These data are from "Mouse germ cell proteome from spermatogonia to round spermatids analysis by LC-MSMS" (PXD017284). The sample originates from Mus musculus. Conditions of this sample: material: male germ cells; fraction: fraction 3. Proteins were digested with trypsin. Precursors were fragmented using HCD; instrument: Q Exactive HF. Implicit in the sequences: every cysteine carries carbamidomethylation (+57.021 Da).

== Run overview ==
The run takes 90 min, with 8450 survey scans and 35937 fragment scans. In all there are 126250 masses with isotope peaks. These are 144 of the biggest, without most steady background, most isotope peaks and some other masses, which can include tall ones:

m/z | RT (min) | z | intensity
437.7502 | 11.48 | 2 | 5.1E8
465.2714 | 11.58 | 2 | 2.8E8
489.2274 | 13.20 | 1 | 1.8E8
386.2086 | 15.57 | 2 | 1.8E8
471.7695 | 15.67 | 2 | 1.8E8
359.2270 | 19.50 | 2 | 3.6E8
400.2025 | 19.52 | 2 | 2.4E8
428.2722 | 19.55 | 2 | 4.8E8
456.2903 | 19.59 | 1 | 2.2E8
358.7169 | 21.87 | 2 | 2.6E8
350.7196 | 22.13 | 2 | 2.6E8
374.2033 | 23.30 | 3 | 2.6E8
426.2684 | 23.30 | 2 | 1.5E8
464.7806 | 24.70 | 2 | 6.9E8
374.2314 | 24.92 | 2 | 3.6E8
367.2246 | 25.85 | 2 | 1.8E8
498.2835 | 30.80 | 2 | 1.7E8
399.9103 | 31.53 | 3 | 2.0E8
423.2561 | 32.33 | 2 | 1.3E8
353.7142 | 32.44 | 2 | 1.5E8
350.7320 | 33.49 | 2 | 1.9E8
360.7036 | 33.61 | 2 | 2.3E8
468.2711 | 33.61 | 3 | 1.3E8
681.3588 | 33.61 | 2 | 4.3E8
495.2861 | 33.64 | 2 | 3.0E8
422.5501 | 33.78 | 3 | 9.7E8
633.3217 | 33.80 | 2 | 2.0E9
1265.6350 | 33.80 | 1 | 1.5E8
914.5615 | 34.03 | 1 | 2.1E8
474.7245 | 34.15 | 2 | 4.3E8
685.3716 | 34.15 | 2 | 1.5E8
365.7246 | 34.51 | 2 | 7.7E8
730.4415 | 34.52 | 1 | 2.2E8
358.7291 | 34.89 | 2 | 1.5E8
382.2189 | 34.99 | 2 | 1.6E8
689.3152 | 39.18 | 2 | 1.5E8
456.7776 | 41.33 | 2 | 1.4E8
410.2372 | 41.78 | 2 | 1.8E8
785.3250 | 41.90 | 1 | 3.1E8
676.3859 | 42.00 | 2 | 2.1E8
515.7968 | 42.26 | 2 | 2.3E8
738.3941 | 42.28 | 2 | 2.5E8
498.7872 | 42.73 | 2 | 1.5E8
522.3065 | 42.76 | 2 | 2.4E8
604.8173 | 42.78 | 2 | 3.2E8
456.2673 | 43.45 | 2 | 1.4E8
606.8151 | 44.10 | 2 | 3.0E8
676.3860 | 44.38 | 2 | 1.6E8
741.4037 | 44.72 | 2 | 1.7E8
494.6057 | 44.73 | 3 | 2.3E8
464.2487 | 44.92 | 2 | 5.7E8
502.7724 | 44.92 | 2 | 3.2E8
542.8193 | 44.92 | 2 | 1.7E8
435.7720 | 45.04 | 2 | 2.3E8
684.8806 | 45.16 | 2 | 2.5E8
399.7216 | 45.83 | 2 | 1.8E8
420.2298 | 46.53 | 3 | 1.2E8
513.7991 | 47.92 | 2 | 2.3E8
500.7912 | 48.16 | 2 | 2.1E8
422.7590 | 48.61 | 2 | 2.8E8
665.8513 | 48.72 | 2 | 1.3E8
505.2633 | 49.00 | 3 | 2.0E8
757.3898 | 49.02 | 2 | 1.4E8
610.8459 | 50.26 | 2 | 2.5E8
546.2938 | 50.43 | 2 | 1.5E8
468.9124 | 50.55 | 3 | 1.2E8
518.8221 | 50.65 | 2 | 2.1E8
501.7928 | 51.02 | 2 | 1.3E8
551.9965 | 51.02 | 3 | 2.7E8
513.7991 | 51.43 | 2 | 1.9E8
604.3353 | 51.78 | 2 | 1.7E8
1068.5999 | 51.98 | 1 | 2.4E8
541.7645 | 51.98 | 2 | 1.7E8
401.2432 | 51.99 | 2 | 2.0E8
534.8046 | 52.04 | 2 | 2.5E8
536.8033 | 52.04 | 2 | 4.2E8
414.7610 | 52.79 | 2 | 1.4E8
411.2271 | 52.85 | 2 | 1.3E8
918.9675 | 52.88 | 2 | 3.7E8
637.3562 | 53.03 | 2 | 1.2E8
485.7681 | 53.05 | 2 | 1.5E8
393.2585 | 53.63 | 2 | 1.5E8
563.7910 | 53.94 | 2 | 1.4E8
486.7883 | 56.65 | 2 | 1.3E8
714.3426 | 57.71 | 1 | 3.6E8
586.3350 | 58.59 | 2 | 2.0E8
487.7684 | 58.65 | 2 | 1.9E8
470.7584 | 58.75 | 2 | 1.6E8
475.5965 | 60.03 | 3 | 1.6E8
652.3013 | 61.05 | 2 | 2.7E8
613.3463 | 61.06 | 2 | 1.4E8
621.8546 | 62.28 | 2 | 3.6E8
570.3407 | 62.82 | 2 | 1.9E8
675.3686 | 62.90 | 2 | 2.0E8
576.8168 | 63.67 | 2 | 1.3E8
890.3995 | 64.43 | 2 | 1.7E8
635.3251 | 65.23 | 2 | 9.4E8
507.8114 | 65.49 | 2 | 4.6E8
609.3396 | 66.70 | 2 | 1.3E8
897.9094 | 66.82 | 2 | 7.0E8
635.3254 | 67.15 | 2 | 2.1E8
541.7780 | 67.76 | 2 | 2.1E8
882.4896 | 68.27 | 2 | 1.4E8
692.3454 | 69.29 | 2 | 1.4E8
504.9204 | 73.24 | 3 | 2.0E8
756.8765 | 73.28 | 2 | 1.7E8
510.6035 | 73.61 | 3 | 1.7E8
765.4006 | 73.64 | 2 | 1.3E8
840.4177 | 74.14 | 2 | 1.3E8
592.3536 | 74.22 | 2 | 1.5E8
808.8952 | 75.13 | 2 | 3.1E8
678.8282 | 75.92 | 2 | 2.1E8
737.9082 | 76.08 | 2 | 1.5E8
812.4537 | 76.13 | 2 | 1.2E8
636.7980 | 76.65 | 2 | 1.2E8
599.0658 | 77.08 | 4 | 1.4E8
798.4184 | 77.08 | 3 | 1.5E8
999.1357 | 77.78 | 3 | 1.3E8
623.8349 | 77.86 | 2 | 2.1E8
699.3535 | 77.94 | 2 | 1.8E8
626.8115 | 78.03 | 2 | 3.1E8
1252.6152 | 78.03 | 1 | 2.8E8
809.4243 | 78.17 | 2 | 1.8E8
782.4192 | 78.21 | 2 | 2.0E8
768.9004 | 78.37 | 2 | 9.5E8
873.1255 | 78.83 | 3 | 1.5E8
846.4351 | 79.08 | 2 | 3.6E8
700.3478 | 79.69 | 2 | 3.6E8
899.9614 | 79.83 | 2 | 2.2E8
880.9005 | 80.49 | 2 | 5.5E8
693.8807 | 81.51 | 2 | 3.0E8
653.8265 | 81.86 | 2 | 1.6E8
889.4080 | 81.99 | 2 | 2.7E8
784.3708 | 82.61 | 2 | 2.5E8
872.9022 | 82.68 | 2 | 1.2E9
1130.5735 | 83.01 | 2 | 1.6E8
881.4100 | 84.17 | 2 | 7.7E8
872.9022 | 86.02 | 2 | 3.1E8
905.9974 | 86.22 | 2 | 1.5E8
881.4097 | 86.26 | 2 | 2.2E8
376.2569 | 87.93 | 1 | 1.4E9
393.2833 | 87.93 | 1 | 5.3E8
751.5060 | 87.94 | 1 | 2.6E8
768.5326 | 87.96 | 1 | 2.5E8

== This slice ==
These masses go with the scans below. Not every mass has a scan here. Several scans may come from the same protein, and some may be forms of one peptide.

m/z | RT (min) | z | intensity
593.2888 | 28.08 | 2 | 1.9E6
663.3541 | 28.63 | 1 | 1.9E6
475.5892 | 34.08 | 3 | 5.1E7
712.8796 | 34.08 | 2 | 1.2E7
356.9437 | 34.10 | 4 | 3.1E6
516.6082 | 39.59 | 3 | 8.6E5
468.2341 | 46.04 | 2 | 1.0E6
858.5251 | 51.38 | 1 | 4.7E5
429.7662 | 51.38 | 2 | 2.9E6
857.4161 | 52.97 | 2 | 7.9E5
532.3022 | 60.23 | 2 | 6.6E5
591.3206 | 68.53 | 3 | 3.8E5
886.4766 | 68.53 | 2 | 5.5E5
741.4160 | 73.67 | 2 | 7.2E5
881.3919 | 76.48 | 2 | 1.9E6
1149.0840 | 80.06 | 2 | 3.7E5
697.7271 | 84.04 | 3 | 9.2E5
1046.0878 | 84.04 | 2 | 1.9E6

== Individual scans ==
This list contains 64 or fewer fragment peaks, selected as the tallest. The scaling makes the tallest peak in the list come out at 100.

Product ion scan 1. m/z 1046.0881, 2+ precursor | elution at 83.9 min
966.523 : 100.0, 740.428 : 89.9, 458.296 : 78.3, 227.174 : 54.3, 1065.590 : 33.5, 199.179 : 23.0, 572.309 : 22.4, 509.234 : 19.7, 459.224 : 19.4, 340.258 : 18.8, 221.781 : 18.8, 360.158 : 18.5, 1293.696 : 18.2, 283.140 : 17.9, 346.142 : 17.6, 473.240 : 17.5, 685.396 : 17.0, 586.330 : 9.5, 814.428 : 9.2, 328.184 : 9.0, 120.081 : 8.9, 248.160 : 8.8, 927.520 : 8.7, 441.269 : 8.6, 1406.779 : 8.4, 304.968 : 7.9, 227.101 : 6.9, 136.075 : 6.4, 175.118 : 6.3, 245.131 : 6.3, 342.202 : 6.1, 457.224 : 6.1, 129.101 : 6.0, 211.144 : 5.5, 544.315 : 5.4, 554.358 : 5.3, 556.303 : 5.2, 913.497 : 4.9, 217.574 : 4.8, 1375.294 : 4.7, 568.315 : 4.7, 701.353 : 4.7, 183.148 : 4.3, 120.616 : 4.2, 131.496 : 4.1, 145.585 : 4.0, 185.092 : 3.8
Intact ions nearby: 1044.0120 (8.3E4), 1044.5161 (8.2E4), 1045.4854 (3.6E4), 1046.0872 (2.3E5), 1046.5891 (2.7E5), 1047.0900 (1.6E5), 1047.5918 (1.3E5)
Proposed peptide: ILIMDVIEVVPEPGQPLTK
ID confidence: firm
Other candidates: n/a
What each peak is: 248.160 [y2 +TK] | 458.296 [y4 +PL] | 740.428 [y7 +PGQ] | 966.523 [y9 +PE] | 1065.590 [y10 +V] | 1293.696 [y12 +EV] | 1406.779 [y13 +I] | 227.174 [b2 +IL] | 340.258 [b3 +I] | 586.330 [b5 +MD] | 685.396 [b6 +V] | 927.520 [b8 +IE] | 129.101 [y1-H2O] | 441.269 [y4-NH3] | 568.315 [b5-H2O] | 199.179 [a2] | 183.148 [PL-CO internal] | 211.144 [PL internal] | 227.101 [PE internal] | 245.131 [IM internal] | 283.140 [PGQ internal] | 328.184 [DVI internal] | 342.202 [VIE internal] | 346.142 [MDV internal] | 360.158 [IMD internal] | 459.224 [IMDV internal] | 473.240 [LIMD internal] | 509.234 [PEPGQ internal]

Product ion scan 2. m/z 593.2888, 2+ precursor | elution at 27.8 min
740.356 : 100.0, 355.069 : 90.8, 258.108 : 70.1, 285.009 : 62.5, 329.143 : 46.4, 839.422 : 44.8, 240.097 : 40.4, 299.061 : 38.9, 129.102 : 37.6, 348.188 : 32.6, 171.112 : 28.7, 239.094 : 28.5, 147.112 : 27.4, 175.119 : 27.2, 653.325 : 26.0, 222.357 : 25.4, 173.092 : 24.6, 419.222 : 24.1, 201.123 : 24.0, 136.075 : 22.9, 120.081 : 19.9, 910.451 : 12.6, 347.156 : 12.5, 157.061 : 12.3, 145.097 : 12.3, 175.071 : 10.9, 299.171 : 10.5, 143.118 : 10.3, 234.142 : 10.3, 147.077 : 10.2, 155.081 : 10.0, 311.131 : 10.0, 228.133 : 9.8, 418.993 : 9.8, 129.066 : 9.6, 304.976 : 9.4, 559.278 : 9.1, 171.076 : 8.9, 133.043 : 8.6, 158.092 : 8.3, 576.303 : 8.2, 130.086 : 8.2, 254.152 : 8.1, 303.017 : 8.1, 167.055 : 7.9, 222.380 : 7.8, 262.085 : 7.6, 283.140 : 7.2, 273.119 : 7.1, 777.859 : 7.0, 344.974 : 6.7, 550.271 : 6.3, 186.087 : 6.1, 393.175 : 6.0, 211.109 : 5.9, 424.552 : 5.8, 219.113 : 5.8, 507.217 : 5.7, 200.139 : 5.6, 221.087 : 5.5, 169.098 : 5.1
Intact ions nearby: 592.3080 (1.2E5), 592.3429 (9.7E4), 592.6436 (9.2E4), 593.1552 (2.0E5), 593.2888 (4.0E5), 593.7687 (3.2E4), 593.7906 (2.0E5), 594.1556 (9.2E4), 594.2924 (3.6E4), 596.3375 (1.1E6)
Proposed peptide: SSTAVSSFANSK
ID confidence: firm
Other candidates: n/a
What each peak is: 147.112 [y1 +K] | 234.142 [y2 +S] | 348.188 [y3 +N] | 419.222 [y4 +A] | 653.325 [y6 +SF] | 740.356 [y7 +S] | 839.422 [y8 +V] | 910.451 [y9 +A] | 175.071 [b2 +SS] | 347.156 [b4 +TA] | 129.102 [y1-H2O] | 130.086 [y1-NH3] | 157.061 [b2-H2O] | 258.108 [b3-H2O] | 329.143 [b4-H2O] | 147.077 [a2] | 273.119 [ANS internal] | 393.175 [SSFA internal] | 120.081 [immonium F]

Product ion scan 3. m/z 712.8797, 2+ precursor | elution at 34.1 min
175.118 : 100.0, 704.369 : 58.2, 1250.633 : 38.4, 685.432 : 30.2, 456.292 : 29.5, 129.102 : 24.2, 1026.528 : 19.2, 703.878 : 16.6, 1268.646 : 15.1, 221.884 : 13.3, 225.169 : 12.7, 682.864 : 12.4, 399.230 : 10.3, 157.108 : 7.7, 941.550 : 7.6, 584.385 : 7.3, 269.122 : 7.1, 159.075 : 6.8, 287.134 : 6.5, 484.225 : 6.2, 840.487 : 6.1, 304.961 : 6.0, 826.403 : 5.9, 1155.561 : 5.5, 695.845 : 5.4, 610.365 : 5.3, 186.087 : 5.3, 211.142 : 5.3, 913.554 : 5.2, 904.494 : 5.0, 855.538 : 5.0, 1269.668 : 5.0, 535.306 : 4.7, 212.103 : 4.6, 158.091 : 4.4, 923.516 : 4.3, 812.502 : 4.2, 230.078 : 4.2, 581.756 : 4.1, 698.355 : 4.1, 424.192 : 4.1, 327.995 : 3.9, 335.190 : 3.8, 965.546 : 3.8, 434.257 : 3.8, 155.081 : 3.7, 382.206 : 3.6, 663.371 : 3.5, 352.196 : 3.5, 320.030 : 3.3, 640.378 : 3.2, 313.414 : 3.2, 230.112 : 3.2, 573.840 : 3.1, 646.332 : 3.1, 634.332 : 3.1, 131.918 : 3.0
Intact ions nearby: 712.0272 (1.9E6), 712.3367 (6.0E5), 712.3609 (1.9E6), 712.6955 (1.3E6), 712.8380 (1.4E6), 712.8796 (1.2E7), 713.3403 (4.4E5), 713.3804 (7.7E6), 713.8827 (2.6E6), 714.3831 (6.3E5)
Proposed peptide: RLESLGALTHGDR
ID confidence: firm
Other candidates: n/a
What each peak is: 175.118 [y1 +R] | 484.225 [y4 +HGD] | 698.355 [y6 +LT] | 826.403 [y8 +GA] | 1026.528 [y10 +SL] | 1155.561 [y11 +E] | 1268.646 [y12 +L] | 399.230 [b3 +RLE] | 840.487 [b8] | 941.550 [b9 +T] | 1250.633 [b12 +HGD] | 157.108 [y1-H2O] | 158.091 [y1-NH3] | 382.206 [b3-NH3] | 923.516 [b9-H2O] | 703.878 [precursor-H2O^2] | 704.369 [precursor-NH3^2] | 352.196 [LTH internal]
Probable second peptide in the scan: TGQEYKPGNPSAAAVQTVSTK (3+), giving 159.075 [b2] | 287.134 [b3] | 335.190 [y3] | 434.257 [y4] | 535.306 [y5]

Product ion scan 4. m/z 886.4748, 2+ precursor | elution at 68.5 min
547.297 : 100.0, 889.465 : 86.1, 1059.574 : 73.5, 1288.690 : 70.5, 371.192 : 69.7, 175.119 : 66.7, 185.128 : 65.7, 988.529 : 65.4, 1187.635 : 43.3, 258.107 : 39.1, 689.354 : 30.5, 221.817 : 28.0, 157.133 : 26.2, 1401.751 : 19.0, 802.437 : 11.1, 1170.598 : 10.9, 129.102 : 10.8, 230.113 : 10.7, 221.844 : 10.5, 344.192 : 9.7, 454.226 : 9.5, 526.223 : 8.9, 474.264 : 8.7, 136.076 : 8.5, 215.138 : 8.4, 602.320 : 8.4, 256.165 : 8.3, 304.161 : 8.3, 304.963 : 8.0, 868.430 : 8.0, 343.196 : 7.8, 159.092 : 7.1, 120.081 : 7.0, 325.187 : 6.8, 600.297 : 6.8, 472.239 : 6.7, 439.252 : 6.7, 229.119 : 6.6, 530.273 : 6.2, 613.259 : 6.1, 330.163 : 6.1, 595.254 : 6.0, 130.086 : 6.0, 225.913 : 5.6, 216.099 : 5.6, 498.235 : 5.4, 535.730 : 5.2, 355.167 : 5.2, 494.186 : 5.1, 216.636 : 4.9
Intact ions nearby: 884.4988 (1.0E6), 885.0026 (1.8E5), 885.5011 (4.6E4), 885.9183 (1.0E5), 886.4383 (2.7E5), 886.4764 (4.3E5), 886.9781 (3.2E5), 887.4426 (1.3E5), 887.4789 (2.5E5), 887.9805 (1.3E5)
Proposed peptide: IAADITQAVSLSQGIER
ID confidence: firm
Other candidates: n/a
What each peak is: 175.119 [y1 +R] | 304.161 [y2 +E] | 474.264 [y4 +GI] | 602.320 [y5 +Q] | 689.354 [y6 +S] | 802.437 [y7 +L] | 889.465 [y8 +S] | 988.529 [y9 +V] | 1059.574 [y10 +A] | 1187.635 [y11 +Q] | 1288.690 [y12 +T] | 1401.751 [y13 +I] | 185.128 [b2 +IA] | 256.165 [b3 +A] | 371.192 [b4 +D] | 1170.598 [y11-NH3] | 157.133 [a2] | 343.196 [a4] | 215.138 [IT internal] | 216.099 [SQ internal] | 229.119 [DI internal] | 230.113 [TQ internal] | 258.107 [AAD internal] | 330.163 [DIT internal]

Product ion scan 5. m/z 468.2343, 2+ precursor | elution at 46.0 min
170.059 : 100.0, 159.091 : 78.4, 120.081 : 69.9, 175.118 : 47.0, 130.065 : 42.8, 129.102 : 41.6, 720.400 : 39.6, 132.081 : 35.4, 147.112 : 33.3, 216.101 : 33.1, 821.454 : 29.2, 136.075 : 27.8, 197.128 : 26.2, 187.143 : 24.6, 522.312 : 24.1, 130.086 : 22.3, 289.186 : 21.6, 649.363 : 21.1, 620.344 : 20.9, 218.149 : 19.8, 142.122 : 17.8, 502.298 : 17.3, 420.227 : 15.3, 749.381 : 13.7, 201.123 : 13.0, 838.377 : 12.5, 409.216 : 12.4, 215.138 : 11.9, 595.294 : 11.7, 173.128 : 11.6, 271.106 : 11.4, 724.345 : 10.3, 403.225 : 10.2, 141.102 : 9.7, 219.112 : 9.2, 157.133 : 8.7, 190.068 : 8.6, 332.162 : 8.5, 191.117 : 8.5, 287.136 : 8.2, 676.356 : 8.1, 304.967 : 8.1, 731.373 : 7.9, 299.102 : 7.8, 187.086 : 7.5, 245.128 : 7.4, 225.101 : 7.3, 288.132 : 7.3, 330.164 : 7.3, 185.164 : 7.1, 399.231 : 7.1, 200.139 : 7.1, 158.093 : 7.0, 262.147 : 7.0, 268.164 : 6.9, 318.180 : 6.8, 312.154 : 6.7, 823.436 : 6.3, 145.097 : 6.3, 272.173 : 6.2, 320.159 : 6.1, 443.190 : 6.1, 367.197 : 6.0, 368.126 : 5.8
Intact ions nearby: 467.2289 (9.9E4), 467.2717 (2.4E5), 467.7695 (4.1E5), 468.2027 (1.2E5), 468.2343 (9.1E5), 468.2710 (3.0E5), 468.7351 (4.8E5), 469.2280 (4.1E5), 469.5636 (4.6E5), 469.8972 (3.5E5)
Proposed peptide: WESLMAAK
ID confidence: firm
Other candidates: n/a
What each peak is: 147.112 [y1 +K] | 218.149 [y2 +A] | 289.186 [y3 +A] | 420.227 [y4 +M] | 620.344 [y6 +SL] | 749.381 [y7 +E] | 129.102 [y1-H2O] | 130.086 [y1-NH3] | 200.139 [y2-H2O] | 201.123 [y2-NH3] | 731.373 [y7-H2O] | 288.132 [a2] | 312.154 [ESL-H2O internal] | 330.164 [ESL internal] | 332.162 [SLM internal] | 159.091 [immonium W]

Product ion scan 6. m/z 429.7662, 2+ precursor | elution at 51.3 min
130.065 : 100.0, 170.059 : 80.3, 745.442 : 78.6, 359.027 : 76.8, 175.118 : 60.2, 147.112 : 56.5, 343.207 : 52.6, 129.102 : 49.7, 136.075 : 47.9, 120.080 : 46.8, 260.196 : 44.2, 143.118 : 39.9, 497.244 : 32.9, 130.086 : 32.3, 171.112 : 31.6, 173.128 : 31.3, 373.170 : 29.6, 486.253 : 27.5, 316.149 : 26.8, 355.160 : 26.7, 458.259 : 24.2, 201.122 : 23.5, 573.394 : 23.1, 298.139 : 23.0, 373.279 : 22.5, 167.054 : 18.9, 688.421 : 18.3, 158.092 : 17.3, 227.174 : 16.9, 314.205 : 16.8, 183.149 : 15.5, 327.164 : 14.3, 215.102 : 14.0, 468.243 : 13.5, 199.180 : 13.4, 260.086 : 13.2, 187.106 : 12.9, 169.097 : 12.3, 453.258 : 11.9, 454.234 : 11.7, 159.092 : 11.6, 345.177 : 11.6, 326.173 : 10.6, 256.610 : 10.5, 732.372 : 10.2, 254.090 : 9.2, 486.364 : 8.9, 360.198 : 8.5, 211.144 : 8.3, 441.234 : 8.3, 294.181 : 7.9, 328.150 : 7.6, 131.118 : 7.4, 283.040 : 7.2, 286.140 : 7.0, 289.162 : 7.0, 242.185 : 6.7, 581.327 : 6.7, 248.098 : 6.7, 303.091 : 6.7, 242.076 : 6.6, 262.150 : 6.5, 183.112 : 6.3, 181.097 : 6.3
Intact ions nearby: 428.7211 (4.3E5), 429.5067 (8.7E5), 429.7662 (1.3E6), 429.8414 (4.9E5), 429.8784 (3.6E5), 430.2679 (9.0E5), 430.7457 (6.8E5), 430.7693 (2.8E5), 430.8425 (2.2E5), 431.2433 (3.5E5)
Proposed peptide: LGN[+0.9840]SLLLK
ID confidence: firm
Other candidates: n/a
What each peak is: 147.112 [y1 +K] | 260.196 [y2 +L] | 373.279 [y3 +L] | 486.364 [y4 +L] | 573.394 [y5 +S] | 688.421 [y6 +N[+0.9840]] | 745.442 [y7 +G] | 171.112 [b2 +LG] | 286.140 [b3 +N[+0.9840]] | 373.170 [b4 +S] | 486.253 [b5 +L] | 129.102 [y1-H2O] | 130.086 [y1-NH3] | 242.185 [y2-H2O] | 355.160 [b4-H2O] | 468.243 [b5-H2O] | 581.327 [b6-H2O] | 143.118 [a2] | 345.177 [a4] | 458.259 [a5] | 242.076 [GN[+0.9840]S-H2O internal] | 260.086 [GN[+0.9840]S internal] | 298.139 [N[+0.9840]SL-H2O internal] | 314.205 [SLL internal] | 316.149 [N[+0.9840]SL internal]

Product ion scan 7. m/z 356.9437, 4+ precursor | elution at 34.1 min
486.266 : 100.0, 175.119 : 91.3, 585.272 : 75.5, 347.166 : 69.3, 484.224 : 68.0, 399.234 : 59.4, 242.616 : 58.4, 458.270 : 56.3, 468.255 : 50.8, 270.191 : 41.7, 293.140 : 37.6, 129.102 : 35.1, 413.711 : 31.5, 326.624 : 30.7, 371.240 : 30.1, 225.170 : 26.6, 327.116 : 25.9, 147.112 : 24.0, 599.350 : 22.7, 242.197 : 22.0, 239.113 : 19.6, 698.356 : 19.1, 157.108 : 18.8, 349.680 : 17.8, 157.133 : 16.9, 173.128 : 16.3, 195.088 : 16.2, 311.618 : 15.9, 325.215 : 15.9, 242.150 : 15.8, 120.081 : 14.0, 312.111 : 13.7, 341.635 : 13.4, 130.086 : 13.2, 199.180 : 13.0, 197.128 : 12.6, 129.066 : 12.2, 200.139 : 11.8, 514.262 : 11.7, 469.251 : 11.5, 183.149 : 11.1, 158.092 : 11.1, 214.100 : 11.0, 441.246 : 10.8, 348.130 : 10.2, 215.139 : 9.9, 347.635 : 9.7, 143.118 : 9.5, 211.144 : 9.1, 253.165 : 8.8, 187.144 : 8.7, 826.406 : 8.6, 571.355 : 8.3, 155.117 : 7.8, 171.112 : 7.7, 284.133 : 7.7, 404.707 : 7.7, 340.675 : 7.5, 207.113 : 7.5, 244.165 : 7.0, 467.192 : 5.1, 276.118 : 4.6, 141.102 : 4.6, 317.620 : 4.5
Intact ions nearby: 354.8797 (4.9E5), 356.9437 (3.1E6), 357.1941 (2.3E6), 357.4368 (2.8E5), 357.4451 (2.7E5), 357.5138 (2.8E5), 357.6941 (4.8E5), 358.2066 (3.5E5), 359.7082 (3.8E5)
Same neutral mass as scan 3, at another charge and at about the same time. Shared peaks include scan 3's b3, y1, y4, y6 and y8.
Proposed peptide: RLESLGALTHGDR
ID confidence: firm
Other candidates: n/a
What each peak is: 175.119 [y1 +R] | 347.166 [y3 +GD] | 484.224 [y4 +H] | 242.616 [y4^2] | 585.272 [y5 +T] | 293.140 [y5^2] | 698.356 [y6 +L] | 349.680 [y6^2] | 826.406 [y8 +GA] | 413.711 [y8^2] | 270.191 [b2 +RL] | 399.234 [b3 +E] | 486.266 [b4 +S] | 599.350 [b5 +L] | 157.108 [y1-H2O] | 158.092 [y1-NH3] | 284.133 [y5-H2O^2] | 340.675 [y6-H2O^2] | 404.707 [y8-H2O^2] | 253.165 [b2-NH3] | 468.255 [b4-H2O] | 242.197 [a2] | 371.240 [a3] | 458.270 [a4] | 571.355 [a5] | 129.066 [GA internal] | 143.118 [LG-CO internal] | 171.112 [LG internal] | 187.144 [LT-CO internal] | 195.088 [HG internal] | 197.128 [LT-H2O internal] | 215.139 [LT internal] | 239.113 [TH internal] | 242.150 [LGA internal]

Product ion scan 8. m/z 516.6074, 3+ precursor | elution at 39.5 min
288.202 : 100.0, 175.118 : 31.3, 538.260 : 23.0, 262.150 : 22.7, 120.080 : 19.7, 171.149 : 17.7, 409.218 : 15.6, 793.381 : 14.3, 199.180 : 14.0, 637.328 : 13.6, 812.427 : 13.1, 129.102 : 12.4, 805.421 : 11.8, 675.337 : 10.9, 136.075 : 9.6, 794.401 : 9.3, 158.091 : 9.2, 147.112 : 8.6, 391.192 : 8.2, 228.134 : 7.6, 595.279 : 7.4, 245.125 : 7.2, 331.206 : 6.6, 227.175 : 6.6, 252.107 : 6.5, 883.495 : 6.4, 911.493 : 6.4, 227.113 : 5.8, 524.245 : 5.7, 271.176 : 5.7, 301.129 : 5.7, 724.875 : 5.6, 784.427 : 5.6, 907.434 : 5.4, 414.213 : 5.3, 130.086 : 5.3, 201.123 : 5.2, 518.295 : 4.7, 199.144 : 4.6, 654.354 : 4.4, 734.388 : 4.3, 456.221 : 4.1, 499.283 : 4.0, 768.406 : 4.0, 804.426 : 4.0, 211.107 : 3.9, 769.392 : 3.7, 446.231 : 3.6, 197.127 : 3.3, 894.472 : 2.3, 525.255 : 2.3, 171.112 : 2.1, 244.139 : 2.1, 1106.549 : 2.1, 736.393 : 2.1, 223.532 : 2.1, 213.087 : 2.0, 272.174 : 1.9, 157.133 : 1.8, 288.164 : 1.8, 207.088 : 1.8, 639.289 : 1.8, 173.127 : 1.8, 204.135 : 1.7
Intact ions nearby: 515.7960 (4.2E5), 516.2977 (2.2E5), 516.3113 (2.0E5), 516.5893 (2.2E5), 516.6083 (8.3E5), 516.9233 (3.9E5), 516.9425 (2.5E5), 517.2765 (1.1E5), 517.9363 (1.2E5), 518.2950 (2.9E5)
Proposed peptide: VVSRPDGTVVFESR
ID confidence: firm
Other candidates: n/a
What each peak is: 175.118 [y1 +R] | 262.150 [y2 +S] | 391.192 [y3 +E] | 538.260 [y4 +F] | 637.328 [y5 +V] | 736.393 [y6 +V] | 894.472 [y8 +GT] | 1106.549 [y10 +PD] | 675.337 [y12^2 +SR] | 724.875 [y13^2 +V] | 199.144 [b2 +VV] | 654.354 [b6] | 812.427 [b8 +GT] | 911.493 [b9 +V] | 158.091 [y1-NH3] | 244.139 [y2-H2O] | 245.125 [y2-NH3] | 171.149 [a2] | 784.427 [a8] | 883.495 [a9] | 456.221 [SRPD internal] | 120.080 [immonium F]

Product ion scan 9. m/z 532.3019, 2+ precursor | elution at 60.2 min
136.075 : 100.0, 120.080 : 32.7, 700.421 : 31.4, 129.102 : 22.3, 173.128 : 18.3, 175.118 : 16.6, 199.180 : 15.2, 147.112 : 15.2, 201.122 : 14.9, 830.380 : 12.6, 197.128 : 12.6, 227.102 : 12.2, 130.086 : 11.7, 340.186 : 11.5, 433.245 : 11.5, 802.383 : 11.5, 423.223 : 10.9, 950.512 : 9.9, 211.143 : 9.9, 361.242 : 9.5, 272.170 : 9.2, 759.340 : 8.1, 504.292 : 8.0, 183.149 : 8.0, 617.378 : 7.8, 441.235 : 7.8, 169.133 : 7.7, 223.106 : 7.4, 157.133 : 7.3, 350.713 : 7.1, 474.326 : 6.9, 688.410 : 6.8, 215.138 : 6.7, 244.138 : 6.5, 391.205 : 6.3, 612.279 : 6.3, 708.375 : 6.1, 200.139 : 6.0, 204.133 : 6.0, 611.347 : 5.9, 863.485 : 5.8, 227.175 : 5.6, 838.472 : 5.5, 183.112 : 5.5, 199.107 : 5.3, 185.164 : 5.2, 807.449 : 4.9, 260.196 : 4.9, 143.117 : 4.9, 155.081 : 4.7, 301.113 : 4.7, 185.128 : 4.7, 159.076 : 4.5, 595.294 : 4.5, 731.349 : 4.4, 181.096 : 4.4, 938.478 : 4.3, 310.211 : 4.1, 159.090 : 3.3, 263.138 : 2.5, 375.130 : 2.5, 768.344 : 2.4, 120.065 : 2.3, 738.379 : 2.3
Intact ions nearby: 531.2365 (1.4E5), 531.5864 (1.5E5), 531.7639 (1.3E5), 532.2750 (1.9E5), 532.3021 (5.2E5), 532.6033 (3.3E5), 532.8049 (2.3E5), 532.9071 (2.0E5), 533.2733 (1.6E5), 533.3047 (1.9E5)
Proposed peptide: ISYPELTLK
ID confidence: firm
Other candidates: n/a
What each peak is: 147.112 [y1 +K] | 260.196 [y2 +L] | 361.242 [y3 +T] | 474.326 [y4 +L] | 700.421 [y6 +PE] | 350.713 [y6^2] | 863.485 [y7 +Y] | 950.512 [y8 +S] | 201.122 [b2 +IS] | 129.102 [y1-H2O] | 130.086 [y1-NH3] | 183.112 [b2-H2O] | 173.128 [a2] | 340.186 [PEL internal] | 441.235 [PELT internal] | 136.075 [immonium Y]

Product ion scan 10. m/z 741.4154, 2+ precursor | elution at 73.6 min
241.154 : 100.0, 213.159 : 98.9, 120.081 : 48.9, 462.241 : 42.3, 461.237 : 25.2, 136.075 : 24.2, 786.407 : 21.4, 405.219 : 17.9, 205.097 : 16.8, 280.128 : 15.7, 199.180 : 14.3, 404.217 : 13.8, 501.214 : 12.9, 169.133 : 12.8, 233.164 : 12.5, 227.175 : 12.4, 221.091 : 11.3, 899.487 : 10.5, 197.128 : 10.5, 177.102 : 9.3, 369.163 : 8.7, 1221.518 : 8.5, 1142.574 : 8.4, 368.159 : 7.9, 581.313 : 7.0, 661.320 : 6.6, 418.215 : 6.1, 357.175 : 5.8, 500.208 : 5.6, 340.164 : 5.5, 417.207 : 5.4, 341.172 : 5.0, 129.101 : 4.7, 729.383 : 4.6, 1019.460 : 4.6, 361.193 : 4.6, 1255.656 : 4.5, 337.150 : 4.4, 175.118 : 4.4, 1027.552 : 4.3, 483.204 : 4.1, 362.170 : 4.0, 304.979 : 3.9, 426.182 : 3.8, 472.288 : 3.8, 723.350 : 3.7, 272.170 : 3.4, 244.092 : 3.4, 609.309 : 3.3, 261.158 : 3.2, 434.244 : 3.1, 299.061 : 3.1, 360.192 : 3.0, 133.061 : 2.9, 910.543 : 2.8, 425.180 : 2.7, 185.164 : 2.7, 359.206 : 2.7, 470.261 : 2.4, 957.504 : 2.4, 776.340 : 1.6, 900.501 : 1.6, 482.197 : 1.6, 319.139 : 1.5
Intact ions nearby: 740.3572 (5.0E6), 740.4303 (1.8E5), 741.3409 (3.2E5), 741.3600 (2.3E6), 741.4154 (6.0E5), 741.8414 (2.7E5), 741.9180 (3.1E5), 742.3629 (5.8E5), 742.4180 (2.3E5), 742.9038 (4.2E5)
Proposed peptide: LLLDQLGGAELSPR
ID confidence: good
Other candidates: n/a
What each peak is: 175.118 [y1 +R] | 272.170 [y2 +P] | 359.206 [y3 +S] | 472.288 [y4 +L] | 729.383 [y7 +GAE] | 786.407 [y8 +G] | 899.487 [y9 +L] | 1027.552 [y10 +Q] | 1142.574 [y11 +D] | 1255.656 [y12 +L] | 227.175 [b2 +LL] | 199.180 [a2]

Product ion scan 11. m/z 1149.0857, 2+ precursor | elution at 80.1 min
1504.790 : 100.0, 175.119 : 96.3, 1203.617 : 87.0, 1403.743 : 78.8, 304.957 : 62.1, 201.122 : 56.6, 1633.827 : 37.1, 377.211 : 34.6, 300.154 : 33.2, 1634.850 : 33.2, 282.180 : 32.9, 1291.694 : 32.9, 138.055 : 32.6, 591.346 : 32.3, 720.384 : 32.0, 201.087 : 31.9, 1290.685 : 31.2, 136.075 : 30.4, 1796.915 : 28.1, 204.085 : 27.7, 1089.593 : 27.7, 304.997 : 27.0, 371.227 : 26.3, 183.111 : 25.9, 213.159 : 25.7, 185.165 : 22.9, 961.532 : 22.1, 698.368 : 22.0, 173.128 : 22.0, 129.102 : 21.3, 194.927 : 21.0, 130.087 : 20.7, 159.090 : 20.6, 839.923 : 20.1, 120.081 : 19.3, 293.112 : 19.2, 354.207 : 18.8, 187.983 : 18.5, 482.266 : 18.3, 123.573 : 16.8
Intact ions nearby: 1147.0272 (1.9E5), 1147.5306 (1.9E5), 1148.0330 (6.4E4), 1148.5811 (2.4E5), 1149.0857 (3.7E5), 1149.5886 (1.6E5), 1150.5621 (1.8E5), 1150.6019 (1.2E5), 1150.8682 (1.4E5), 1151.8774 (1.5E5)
Proposed peptide: VTVAEYETSLNQLQETLTTR via the M+1 peak
ID confidence: firm
Other candidates: n/a
What each peak is: 175.119 [y1 +R] | 377.211 [y3 +TT] | 591.346 [y5 +TL] | 720.384 [y6 +E] | 961.532 [y8 +LQ] | 1089.593 [y9 +Q] | 1203.617 [y10 +N] | 1403.743 [y12 +SL] | 1504.790 [y13 +T] | 1633.827 [y14 +E] | 1796.915 [y15 +Y] | 201.122 [b2 +VT] | 371.227 [b4 +VA] | 183.111 [b2-H2O] | 282.180 [b3-H2O] | 482.266 [b5-H2O] | 173.128 [a2] | 201.087 [AE internal] | 293.112 [EY internal] | 300.154 [VAE internal] | 136.075 [immonium Y]

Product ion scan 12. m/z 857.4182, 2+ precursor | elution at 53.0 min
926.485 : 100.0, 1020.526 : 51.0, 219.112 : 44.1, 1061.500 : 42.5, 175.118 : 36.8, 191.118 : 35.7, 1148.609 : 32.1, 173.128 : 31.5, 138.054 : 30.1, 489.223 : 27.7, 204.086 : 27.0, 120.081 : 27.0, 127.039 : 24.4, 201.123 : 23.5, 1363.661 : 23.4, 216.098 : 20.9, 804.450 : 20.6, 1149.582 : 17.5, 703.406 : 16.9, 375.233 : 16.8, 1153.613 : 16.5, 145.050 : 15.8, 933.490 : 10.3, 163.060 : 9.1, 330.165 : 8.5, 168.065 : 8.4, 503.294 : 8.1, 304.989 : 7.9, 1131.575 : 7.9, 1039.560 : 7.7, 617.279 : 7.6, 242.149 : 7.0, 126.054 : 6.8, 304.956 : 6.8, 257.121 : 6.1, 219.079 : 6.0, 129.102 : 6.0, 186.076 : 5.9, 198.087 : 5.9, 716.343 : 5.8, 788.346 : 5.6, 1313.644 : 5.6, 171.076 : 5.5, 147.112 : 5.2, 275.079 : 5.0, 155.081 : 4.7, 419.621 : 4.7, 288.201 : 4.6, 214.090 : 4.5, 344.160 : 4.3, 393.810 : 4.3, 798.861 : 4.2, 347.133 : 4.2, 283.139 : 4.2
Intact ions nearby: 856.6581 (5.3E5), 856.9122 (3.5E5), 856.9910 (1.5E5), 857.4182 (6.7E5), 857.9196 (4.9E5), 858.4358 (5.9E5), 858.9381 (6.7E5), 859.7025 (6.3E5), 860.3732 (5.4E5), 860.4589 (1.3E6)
Proposed peptide: AFMSQQSETSLQSIR via the M+1 peak
ID confidence: firm
Other candidates: n/a
What each peak is: 175.118 [y1 +R] | 288.201 [y2 +I] | 375.233 [y3 +S] | 503.294 [y4 +Q] | 703.406 [y6 +SL] | 804.450 [y7 +T] | 933.490 [y8 +E] | 1020.526 [y9 +S] | 1363.661 [y12 +SQQ] | 219.112 [b2 +AF] | 1131.575 [y10-NH3] | 191.118 [a2] | 347.133 [MSQ internal] | 120.081 [immonium F]

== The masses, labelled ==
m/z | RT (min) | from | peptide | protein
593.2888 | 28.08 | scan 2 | SSTAVSSFANSK | Cul4b
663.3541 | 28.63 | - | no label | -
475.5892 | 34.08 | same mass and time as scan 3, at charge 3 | RLESLGALTHGDR | Sbno2
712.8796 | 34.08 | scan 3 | RLESLGALTHGDR | Sbno2
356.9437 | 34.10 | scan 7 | RLESLGALTHGDR | Sbno2
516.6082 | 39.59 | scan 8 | VVSRPDGTVVFESR | Sbno2
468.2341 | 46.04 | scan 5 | WESLMAAK | Cep135
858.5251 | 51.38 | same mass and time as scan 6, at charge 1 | LGN[+0.9840]SLLLK | Cpsf1
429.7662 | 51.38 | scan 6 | LGN[+0.9840]SLLLK | Cpsf1
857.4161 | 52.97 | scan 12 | AFMSQQSETSLQSIR via the M+1 peak | Lyst
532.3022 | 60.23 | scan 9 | ISYPELTLK | Lyst
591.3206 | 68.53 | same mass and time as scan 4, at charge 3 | IAADITQAVSLSQGIER | Lyst
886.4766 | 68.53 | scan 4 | IAADITQAVSLSQGIER | Lyst
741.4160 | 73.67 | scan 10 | LLLDQLGGAELSPR | a variant or close relative of Lyst
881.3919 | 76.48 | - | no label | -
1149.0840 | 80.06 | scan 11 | VTVAEYETSLNQLQETLTTR via the M+1 peak | Cep135
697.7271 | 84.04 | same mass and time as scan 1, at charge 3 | ILIMDVIEVVPEPGQPLTK | Cpsf1
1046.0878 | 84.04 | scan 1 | ILIMDVIEVVPEPGQPLTK | Cpsf1

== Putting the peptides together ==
- Scans 1 and 6: 2 peptides of Cleavage and polyadenylation specificity factor subunit 1 (Cpsf1, Q9EPU4). These scans cover residues 388-395 and 1137-1155 of its 1441 residues.
- Scans 3, 7 and 8: 2 peptides of Protein strawberry notch homolog 2 (Sbno2, Q7TNB8). These scans cover residues 751-764 and 866-878 of its 1349 residues.
- Scans 4, 9, 10 and 12: 4 peptides of Lysosomal-trafficking regulator (Lyst, P97412) or of its close relatives.
- Scans 5 and 11: 2 peptides of Centrosomal protein of 135 kDa (Cep135, Q6P5D4). These scans cover residues 769-788 and 865-872 of its 1140 residues.